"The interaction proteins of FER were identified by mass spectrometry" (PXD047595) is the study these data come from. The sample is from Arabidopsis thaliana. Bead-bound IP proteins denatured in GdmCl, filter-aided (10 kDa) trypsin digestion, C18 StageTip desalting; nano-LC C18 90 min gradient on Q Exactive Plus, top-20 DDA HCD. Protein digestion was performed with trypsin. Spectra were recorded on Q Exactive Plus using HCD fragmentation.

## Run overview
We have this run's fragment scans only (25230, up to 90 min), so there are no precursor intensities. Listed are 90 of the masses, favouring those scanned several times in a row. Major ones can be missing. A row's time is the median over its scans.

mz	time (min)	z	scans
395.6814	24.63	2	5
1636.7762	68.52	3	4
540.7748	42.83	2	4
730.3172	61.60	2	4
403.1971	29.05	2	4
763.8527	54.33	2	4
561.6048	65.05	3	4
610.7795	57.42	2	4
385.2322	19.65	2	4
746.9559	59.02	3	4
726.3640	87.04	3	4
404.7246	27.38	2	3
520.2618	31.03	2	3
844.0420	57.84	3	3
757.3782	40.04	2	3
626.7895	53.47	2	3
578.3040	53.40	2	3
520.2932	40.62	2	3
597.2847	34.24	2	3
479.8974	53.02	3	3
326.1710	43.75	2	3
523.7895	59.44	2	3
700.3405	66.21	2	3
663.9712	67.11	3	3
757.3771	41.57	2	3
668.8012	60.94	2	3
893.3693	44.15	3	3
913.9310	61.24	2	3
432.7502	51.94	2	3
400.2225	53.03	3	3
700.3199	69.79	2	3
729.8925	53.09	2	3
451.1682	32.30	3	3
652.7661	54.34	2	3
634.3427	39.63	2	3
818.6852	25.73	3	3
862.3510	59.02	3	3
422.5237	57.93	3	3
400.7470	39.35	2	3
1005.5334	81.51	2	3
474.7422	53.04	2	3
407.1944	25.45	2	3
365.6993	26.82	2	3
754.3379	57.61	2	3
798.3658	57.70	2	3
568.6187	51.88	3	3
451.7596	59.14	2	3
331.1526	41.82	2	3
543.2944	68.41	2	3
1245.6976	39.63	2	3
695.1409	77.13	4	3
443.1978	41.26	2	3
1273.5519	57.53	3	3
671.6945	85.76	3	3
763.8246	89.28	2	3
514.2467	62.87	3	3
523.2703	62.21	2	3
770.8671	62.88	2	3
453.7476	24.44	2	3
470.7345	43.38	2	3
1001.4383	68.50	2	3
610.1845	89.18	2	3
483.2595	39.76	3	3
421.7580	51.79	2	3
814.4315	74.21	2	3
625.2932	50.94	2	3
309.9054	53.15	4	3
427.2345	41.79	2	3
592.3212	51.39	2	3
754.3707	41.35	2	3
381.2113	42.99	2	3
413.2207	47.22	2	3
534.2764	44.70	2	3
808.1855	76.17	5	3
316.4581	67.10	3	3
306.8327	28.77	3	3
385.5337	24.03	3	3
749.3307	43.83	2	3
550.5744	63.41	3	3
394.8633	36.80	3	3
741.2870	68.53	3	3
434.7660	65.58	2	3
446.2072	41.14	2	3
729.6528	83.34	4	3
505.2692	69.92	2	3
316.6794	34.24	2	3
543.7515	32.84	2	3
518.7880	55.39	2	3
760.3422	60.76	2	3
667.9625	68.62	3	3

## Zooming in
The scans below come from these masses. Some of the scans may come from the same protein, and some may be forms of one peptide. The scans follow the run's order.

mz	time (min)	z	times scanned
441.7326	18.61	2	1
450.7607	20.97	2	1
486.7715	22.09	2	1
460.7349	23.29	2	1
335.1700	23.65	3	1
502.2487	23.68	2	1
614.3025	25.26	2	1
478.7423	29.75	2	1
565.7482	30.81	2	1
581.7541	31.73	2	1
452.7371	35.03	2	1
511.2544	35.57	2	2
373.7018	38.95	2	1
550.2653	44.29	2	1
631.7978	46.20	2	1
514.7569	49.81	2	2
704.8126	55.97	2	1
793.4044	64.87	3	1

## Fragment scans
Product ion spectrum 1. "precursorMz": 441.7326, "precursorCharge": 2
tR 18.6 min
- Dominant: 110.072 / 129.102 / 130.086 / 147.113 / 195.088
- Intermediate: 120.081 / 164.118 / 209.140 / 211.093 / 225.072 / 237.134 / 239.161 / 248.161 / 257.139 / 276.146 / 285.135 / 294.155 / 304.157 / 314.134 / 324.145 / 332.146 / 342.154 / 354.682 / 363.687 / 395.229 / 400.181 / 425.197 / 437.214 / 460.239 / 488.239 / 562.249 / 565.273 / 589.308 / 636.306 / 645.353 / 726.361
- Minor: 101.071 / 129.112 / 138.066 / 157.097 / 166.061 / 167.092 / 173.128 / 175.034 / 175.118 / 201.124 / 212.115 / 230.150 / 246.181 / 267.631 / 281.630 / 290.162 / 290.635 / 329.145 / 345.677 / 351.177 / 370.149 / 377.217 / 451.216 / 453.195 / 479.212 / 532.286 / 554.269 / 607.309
First choice: GVHGHFTK (firm)
Fragment ions:
imm(H)	110.072
imm(F)	120.081
a2	129.102
y1-NH3	130.086
y1	147.113
b2	157.097
int HG-CO	167.092
int HG	195.088
int VH-CO	209.140
y2-H2O	230.150
int VH	237.134
y2	248.161
int HF-CO	257.139
b3-H2O	276.146
int HF	285.135
b3	294.155
int HGH	332.146
int GHF	342.154
b4	351.177
y6-H2O 2+	354.682
y6 2+	363.687
y3-H2O	377.217
y3	395.229
a5	460.239
int HGHF	479.212
b5	488.239
y4	532.286
y5	589.308
y6	726.361

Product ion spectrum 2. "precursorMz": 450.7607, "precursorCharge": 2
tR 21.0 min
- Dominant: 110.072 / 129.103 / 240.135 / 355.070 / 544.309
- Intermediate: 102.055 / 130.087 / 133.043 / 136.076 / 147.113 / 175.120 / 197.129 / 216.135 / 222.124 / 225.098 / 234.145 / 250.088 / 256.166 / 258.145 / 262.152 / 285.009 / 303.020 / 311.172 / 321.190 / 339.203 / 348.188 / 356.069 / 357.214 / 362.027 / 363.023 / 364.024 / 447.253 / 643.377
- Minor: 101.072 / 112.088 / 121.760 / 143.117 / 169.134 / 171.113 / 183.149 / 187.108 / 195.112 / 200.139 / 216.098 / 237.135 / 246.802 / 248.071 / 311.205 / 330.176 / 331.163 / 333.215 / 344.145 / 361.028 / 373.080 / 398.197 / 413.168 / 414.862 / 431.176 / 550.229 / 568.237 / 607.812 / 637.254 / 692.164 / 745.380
First choice: EKVPVNSK (good)
Fragment ions:
a1	102.055
y1-H2O	129.103
y1-NH3	130.087
y1	147.113
y2-H2O	216.135
y2	234.145
b2-H2O	240.135
b2	258.145
int PVN	311.172
y3-H2O	330.176
y3-NH3	331.163
b3-H2O	339.203
y3	348.188
b3	357.214
y4	447.253
y5	544.309
y6	643.377

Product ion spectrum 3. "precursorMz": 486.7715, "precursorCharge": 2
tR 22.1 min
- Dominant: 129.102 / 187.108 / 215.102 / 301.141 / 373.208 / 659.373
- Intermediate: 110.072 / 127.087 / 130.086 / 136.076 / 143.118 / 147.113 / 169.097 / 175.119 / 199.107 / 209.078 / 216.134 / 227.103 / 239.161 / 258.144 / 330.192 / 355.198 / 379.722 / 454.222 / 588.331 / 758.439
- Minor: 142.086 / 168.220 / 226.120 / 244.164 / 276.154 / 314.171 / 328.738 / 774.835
First choice: DVVASKPEK (firm)
Fragment ions:
y1-H2O	129.102
y1-NH3	130.086
y1	147.113
a2	187.108
int PE-CO	199.107
b2	215.102
int SK	216.134
int PE	227.103
y2-H2O	258.144
y2	276.154
b3	314.171
y6 2+	330.192
y3-H2O	355.198
y3	373.208
y7 2+	379.722
b5-H2O	454.222
y5	588.331
y6	659.373
y7	758.439

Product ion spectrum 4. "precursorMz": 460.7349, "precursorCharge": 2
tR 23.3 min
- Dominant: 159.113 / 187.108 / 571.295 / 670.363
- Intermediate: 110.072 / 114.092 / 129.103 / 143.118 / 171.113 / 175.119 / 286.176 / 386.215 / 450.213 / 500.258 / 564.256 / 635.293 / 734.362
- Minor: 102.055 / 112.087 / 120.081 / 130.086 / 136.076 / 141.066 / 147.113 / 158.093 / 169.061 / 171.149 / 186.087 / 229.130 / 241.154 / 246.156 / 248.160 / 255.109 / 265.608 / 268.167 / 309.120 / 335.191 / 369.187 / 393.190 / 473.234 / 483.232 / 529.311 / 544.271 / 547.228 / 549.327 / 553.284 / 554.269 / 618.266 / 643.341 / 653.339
First choice: SVVANGM[+15.9949]AR (firm)
Fragment ions:
imm(R-NH3)	112.087
int VA-CO	143.118
y1-NH3	158.093
a2	159.113
int VA	171.113
y1	175.119
int AN	186.087
b2	187.108
y2-NH3	229.130
y2	246.156
b3-H2O	268.167
b3	286.176
y4-CH4SO	386.215
y3	393.190
y4	450.213
y5-CH4SO	500.258
y5-NH3	547.228
y5	564.256
y6-CH4SO	571.295
y6-NH3	618.266
y6	635.293
y7-CH4SO	670.363
y7	734.362

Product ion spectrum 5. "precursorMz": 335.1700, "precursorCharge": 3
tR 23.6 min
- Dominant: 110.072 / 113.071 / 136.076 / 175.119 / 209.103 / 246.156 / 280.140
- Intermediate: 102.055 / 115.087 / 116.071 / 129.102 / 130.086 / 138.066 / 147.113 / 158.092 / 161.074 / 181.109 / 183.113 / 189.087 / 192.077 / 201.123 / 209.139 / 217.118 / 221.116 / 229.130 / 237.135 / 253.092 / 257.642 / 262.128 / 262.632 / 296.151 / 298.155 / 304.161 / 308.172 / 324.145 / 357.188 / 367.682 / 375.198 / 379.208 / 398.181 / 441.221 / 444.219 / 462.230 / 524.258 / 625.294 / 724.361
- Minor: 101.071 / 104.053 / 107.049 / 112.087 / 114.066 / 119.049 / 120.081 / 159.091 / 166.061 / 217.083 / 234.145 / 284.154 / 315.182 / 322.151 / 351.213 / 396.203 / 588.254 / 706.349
First choice: AAHVYSEAR (firm)
Fragment ions:
imm(E)	102.055
imm(H)	110.072
imm(R-NH3)	112.087
a2	115.087
imm(Y)	136.076
y1-NH3	158.092
y1	175.119
int AH-CO	181.109
int SE-CO	189.087
int AH	209.103
int HV-CO	209.139
int SE	217.083
y2-NH3	229.130
int HV	237.135
y2	246.156
b3-H2O	262.128
b5-H2O 2+	262.632
b3	280.140
int AHV	308.172
a4	351.213
y3-H2O	357.188
y3	375.198
b4	379.208
y4-H2O	444.219
y4	462.230
b5-H2O	524.258
y5	625.294
y6-H2O	706.349
y6	724.361

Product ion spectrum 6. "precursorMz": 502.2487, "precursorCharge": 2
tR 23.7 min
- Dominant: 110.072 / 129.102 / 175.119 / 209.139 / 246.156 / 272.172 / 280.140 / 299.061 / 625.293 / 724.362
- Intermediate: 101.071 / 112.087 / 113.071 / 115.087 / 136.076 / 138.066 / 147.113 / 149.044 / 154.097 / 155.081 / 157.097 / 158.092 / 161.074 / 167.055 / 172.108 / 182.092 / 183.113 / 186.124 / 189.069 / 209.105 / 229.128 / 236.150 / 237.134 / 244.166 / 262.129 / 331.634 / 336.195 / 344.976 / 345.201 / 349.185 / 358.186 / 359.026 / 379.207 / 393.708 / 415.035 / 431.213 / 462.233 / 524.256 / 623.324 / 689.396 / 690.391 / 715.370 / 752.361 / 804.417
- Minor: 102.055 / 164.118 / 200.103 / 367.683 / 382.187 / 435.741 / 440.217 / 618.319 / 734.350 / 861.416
The same neutral mass as scan 5, in a different charge state and at about the same time. Recurring here: scan 5's b3, b4, y1, y2, y4, y5 and y6.
First choice: AAHVYSEAR (good)
Fragment ions:
imm(E)	102.055
imm(H)	110.072
imm(R-NH3)	112.087
a2	115.087
imm(Y)	136.076
y1-NH3	158.092
y1	175.119
int AH	209.105
int HV-CO	209.139
y2-NH3	229.128
int HV	237.134
y2	246.156
b3-H2O	262.129
b3	280.140
b4	379.207
y7 2+	431.213
y4	462.233
b5-H2O	524.256
y5	625.293
y6	724.362
y7	861.416

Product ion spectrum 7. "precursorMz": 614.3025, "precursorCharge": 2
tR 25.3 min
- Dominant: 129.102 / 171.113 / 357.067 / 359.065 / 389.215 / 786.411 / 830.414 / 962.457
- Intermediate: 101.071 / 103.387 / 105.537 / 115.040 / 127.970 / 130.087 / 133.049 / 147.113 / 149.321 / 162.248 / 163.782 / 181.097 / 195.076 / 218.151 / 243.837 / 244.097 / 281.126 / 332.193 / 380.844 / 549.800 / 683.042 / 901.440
First choice: unassigned

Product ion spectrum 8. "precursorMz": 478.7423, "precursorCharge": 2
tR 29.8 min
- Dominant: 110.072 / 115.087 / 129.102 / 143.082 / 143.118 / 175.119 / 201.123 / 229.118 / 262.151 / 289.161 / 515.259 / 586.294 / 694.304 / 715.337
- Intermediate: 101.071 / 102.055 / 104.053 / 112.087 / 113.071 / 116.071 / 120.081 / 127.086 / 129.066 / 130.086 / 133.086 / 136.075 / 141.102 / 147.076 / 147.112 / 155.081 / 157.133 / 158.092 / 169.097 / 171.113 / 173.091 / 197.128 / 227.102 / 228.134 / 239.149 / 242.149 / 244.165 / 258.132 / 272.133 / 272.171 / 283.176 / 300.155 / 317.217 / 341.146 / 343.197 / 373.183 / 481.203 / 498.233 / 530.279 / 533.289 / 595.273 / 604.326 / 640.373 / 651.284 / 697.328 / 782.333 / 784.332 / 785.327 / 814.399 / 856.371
First choice: AAVEAPENR (firm)
Fragment ions:
imm(E)	102.055
imm(R-NH3)	112.087
a2	115.087
int AP-CO	141.102
b2	143.082
int AV-CO	143.118
y1-NH3	158.092
int AP	169.097
int AV	171.113
y1	175.119
int VE-CO	201.123
int PE	227.102
int VE	229.118
b3	242.149
y4 2+	258.132
y2-NH3	272.133
y2	289.161
int AVE	300.155
int PEN	341.146
y4-NH3	498.233
y4	515.259
y5	586.294
y6-H2O	697.328
y6	715.337
y7	814.399

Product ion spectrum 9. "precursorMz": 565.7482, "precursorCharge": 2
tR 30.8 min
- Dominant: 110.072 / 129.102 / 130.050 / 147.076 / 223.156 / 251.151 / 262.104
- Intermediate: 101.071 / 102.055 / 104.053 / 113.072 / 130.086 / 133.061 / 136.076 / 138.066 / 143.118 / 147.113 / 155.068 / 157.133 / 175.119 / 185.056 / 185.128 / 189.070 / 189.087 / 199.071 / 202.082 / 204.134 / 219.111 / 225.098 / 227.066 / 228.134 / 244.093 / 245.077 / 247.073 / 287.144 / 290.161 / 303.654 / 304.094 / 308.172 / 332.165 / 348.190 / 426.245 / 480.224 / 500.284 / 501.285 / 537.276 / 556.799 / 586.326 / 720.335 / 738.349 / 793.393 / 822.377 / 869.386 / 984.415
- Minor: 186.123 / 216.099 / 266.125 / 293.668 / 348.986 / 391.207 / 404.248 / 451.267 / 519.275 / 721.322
First choice: HIGTQSGGMDQ (firm)
Fragment ions:
imm(Q)	101.071
imm(M)	104.053
imm(H)	110.072
y1-NH3	130.050
y1	147.076
int GM	189.070
int SGG	202.082
int QS	216.099
a2	223.156
y2-H2O	244.093
y2-NH3	245.077
int MD	247.073
b2	251.151
y2	262.104
b3-H2O	290.161
b6-H2O 2+	303.654
int GMD	304.094
b3	308.172
b7-H2O 2+	332.165
b4-H2O	391.207
b5-H2O	519.275
b5	537.276
b8-H2O	720.335
b8-NH3	721.322
b8	738.349
b9	869.386
b10	984.415

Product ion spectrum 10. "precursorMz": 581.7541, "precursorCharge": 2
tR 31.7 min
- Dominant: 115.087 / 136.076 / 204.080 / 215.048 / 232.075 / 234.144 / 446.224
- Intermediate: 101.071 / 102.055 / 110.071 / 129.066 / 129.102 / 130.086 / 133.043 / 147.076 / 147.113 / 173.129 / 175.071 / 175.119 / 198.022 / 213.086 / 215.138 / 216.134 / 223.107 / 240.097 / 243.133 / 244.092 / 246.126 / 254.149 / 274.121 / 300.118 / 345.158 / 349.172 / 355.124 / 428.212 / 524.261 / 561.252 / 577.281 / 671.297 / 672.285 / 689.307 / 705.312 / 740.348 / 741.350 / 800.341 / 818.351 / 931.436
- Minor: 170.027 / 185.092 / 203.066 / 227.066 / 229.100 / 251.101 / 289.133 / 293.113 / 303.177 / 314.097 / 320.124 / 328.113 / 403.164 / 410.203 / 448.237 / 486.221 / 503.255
First choice: AC[+57.0215]LEQDPDSK (firm)
Fragment ions:
imm(Q)	101.071
imm(E)	102.055
y1-H2O	129.102
y1-NH3	130.086
imm(C(cam))	133.043
y1	147.113
int DS-CO	175.071
int DP-CO	185.092
int DS	203.066
a2	204.080
int DP	213.086
int LE-CO	215.138
y2-H2O	216.134
b2	232.075
y2	234.144
int LE	243.133
int QD	244.092
int C[+57.0215]L-CO	246.126
int C[+57.0215]L	274.121
int PDS	300.118
int DPD	328.113
b3	345.158
y3	349.172
int C[+57.0215]LE	403.164
y4-H2O	428.212
y4	446.224
int LEQD	486.221
y5	561.252
y6-H2O	671.297
y6-NH3	672.285
y6	689.307
y7-H2O	800.341
y7	818.351
y8	931.436

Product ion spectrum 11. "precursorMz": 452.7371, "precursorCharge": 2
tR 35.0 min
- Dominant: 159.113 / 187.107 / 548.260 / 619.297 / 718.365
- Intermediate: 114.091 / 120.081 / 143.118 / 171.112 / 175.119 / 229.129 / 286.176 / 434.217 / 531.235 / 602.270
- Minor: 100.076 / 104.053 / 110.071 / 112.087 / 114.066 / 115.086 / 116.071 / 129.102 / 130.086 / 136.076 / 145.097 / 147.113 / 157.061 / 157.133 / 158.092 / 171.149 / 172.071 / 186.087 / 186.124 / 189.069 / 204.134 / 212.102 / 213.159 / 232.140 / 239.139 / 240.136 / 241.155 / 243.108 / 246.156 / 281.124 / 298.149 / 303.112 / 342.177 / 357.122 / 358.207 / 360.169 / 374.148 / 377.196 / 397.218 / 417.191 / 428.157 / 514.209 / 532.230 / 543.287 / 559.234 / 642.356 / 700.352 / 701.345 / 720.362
Against scan 4, the neutral mass is about 16.00 Da lighter. Shared peaks include that scan's b2, b3, y1 and y2. Moved by the same mass: scan 4's y3 to 377.196, y4 to 434.217, y5 to 548.260, y6 to 619.297, y7 to 718.365.
First choice: SVVANGMAR (firm)
Fragment ions:
imm(M)	104.053
imm(R-NH3)	112.087
int VA-CO	143.118
y1-NH3	158.092
a2	159.113
int VA	171.112
int NG	172.071
y1	175.119
int AN	186.087
b2	187.107
int GM	189.069
y2-NH3	229.129
int ANG	243.108
y2	246.156
b3	286.176
int NGM	303.112
int VANG	342.177
y3-NH3	360.169
int ANGM	374.148
y3	377.196
y4-NH3	417.191
y4	434.217
y5-NH3	531.235
y5	548.260
y6-NH3	602.270
y6	619.297
y7-NH3	701.345
y7	718.365

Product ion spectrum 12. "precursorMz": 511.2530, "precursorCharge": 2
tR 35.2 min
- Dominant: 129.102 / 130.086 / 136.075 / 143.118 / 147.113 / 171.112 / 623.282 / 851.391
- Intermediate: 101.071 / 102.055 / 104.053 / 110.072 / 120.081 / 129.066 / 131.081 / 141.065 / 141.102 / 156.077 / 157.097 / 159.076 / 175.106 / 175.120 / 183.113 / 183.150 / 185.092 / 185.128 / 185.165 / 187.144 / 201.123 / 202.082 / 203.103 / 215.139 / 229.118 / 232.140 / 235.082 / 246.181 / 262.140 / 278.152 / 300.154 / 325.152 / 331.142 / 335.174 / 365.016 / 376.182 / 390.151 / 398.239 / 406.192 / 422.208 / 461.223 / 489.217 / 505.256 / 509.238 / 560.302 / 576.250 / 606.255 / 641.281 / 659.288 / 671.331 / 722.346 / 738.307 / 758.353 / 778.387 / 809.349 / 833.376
First choice: AVEVNSSGMK (firm)
Fragment ions:
imm(E)	102.055
imm(M)	104.053
y1-H2O	129.102
y1-NH3	130.086
a2	143.118
y1	147.113
b2	171.112
int VE-CO	201.123
int NS	202.082
int VE	229.118
y2	278.152
b3	300.154
y3	335.174
y4	422.208
y5	509.238
y6-NH3	606.255
y6	623.282
y7	722.346
y8-H2O	833.376
y8	851.391

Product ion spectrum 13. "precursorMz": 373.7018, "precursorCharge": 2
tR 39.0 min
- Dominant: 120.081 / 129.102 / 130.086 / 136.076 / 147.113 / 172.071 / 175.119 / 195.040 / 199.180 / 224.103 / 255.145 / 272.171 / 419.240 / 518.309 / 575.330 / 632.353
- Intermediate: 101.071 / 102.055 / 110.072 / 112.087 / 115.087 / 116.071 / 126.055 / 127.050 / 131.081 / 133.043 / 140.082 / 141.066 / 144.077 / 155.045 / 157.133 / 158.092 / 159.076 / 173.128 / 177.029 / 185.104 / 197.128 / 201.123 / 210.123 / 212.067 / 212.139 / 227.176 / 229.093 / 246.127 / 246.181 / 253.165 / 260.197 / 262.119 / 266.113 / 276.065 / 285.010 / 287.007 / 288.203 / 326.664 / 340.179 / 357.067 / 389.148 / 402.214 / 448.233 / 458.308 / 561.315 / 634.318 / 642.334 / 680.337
First choice: NGGVFPR (good)
Fragment ions:
imm(R-NH3)	112.087
imm(F)	120.081
a2	144.077
b2-NH3	155.045
y1-NH3	158.092
b2	172.071
y1	175.119
b3-NH3	212.067
b3	229.093
y2-NH3	255.145
y2	272.171
y3-NH3	402.214
y3	419.240
y4	518.309
y5	575.330
y6	632.353

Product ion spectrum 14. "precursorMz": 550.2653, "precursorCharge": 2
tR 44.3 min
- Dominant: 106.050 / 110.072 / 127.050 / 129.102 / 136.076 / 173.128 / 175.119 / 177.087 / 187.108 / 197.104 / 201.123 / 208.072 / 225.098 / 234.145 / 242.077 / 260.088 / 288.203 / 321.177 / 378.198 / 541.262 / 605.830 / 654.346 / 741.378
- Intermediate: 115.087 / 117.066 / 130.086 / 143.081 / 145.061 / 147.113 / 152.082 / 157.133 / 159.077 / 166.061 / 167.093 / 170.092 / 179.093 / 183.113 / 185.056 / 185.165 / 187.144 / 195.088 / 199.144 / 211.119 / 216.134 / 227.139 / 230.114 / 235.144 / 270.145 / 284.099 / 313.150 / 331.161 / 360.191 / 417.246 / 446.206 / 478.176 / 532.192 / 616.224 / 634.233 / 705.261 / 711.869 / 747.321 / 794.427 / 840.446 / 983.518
First choice: GSDVSLYGSSK (firm)
Fragment ions:
a2	117.066
b2-H2O	127.050
y1-H2O	129.102
y1-NH3	130.086
imm(Y)	136.076
b2	145.061
y1	147.113
y2-H2O	216.134
y2	234.145
b3-H2O	242.077
b3	260.088
y3	321.177
y4-H2O	360.191
y4	378.198
y5	541.262
y6	654.346
y7	741.378
y8	840.446

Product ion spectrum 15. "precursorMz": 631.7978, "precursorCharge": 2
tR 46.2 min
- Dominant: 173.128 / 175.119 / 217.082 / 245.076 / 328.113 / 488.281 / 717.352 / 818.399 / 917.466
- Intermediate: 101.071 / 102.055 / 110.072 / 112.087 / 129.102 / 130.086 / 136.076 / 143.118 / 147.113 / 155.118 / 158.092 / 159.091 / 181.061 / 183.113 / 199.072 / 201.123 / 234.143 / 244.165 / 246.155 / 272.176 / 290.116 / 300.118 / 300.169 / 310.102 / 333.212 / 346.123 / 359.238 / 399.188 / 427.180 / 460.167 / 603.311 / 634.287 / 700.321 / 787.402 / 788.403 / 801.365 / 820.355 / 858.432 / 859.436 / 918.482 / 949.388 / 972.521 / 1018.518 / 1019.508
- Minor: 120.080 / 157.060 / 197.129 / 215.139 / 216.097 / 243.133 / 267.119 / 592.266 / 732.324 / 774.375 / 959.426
First choice: DETVTNDEIAR (firm)
Fragment ions:
imm(E)	102.055
imm(R-NH3)	112.087
y1-NH3	158.092
int TV-CO	173.128
y1	175.119
int TV-H2O	183.113
int TV	201.123
int EI-CO	215.139
int TN	216.097
a2	217.082
int EI	243.133
b2	245.076
y2	246.155
b3-H2O	328.113
b3	346.123
y3	359.238
b4-H2O	427.180
int TNDE	460.167
y4	488.281
y5	603.311
y6-NH3	700.321
y6	717.352
y7-NH3	801.365
y7	818.399
y8	917.466
y9	1018.518

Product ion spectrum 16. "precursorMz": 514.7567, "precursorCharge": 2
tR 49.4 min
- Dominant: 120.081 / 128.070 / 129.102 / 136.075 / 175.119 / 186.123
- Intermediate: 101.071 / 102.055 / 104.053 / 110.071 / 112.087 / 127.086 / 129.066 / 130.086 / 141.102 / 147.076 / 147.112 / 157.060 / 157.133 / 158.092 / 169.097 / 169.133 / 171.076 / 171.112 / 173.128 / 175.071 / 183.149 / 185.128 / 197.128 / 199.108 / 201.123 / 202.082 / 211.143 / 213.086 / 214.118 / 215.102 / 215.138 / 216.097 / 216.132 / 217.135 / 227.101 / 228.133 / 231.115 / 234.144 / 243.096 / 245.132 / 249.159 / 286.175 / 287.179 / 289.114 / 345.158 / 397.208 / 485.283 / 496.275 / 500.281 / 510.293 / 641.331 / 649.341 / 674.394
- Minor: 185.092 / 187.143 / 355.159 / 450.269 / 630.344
First choice: SSNVMLYSK (firm)
Fragment ions:
imm(M)	104.053
y1-H2O	129.102
y1-NH3	130.086
imm(Y)	136.075
a2	147.076
y1	147.112
b2-H2O	157.060
b2	175.071
y2-H2O	216.132
y2	234.144
b3	289.114
int NVM	345.158
y3	397.208
y4	510.293
y5	641.331

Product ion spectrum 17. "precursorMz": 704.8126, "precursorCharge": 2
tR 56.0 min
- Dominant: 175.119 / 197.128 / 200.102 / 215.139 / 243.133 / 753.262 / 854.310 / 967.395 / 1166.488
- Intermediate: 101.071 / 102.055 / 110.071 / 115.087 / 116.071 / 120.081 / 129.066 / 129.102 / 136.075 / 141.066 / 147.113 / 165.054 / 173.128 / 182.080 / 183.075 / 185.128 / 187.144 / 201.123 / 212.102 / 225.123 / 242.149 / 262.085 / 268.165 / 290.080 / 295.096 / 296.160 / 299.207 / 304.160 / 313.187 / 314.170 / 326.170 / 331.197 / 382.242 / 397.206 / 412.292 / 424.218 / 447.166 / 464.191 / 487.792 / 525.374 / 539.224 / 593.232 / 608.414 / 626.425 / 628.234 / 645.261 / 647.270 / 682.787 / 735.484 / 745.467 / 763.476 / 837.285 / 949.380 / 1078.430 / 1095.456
First choice: ELAQLTC[+57.0215]EC[+57.0215]ER (firm)
Fragment ions:
imm(Q)	101.071
a1	102.055
y1	175.119
int LA	185.128
int AQ	200.102
a2	215.139
b2-H2O	225.123
int QL	242.149
b2	243.133
int TC[+57.0215]	262.085
int C[+57.0215]E	290.080
b3-H2O	296.160
y2	304.160
int LAQ	313.187
b3	314.170
b4-H2O	424.218
y3-NH3	447.166
y3	464.191
y8-H2O 2+	539.224
y4	593.232
y5	753.262
y6-NH3	837.285
y6	854.310
y7-H2O	949.380
y7	967.395
y8-NH3	1078.430
y8	1095.456
y9	1166.488

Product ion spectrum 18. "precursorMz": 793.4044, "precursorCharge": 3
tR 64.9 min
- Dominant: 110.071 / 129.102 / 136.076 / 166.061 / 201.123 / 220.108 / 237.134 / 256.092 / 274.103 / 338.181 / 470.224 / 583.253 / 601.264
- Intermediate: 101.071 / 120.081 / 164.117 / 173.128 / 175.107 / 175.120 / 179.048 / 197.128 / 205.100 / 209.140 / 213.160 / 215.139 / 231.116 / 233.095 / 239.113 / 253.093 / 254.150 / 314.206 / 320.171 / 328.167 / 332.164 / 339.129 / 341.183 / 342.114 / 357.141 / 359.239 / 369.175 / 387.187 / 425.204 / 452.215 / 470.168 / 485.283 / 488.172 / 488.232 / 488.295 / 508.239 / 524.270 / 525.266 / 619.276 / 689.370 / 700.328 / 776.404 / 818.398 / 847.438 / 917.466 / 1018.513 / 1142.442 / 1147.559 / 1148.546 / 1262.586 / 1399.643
Relative to scan 15, this peptide measures about 1115.61 Da heavier. The peaks in common include scan 15's y1, y3, y7, y8 and y9.
First choice: VHTVLISTQHDETVTNDEIAR (firm)
Fragment ions:
imm(Q)	101.071
imm(H)	110.071
y1	175.120
a2	209.140
b2	237.134
int TVL	314.206
b3-H2O	320.171
b3	338.181
y3	359.239
y12 2+	700.328
y7	818.398
y8	917.466
y9	1018.513
y10	1147.559
y11	1262.586
y12	1399.643

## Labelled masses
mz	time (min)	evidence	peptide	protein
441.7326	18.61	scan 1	GVHGHFTK	SAM1 (or a close relative)
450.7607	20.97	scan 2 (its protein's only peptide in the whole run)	EKVPVNSK	OEP21B (rests on one peptide)
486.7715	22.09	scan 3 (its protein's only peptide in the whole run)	DVVASKPEK	ABCC14 (rests on one peptide)
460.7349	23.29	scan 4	SVVANGM[+15.9949]AR	SAM1 (or a close relative)
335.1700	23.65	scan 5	AAHVYSEAR	GAL1
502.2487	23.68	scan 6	AAHVYSEAR	GAL1
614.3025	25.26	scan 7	not assigned	-
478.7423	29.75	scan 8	AAVEAPENR	RLK902
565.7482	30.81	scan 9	HIGTQSGGMDQ	GAL1
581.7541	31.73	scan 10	AC[+57.0215]LEQDPDSK	SAM1 (or a close relative)
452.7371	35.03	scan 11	SVVANGMAR	SAM1 (or a close relative)
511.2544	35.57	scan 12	AVEVNSSGMK	RLK902
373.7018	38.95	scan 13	NGGVFPR	RPL6C (or a close relative)
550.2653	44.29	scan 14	GSDVSLYGSSK	At5g28840
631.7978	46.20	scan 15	DETVTNDEIAR	SAM1 (or a close relative)
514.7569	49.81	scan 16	SSNVMLYSK	RPL24
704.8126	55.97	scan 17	ELAQLTC[+57.0215]EC[+57.0215]ER	GAL1
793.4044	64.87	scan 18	VHTVLISTQHDETVTNDEIAR	SAM1 (or a close relative)

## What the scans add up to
- Scans 1, 4, 10, 11, 15 and 18: 5 peptides of S-adenosylmethionine synthase 1 (SAM1, P23686). These scans cover residues 30-39, 106-113, 188-208 and 292-300 of its 393 residues. Each could also come from a close relative.
- Scans 5, 6, 9 and 17: 3 peptides of Galactokinase (GAL1, Q9SEE5). These scans cover residues 190-211 and 365-373 of its 496 residues.
- Scans 8 and 12: 2 peptides of Probable inactive receptor kinase RLK902 (RLK902, Q9LVI6). These scans cover residues 316-324 and 337-346 of its 647 residues.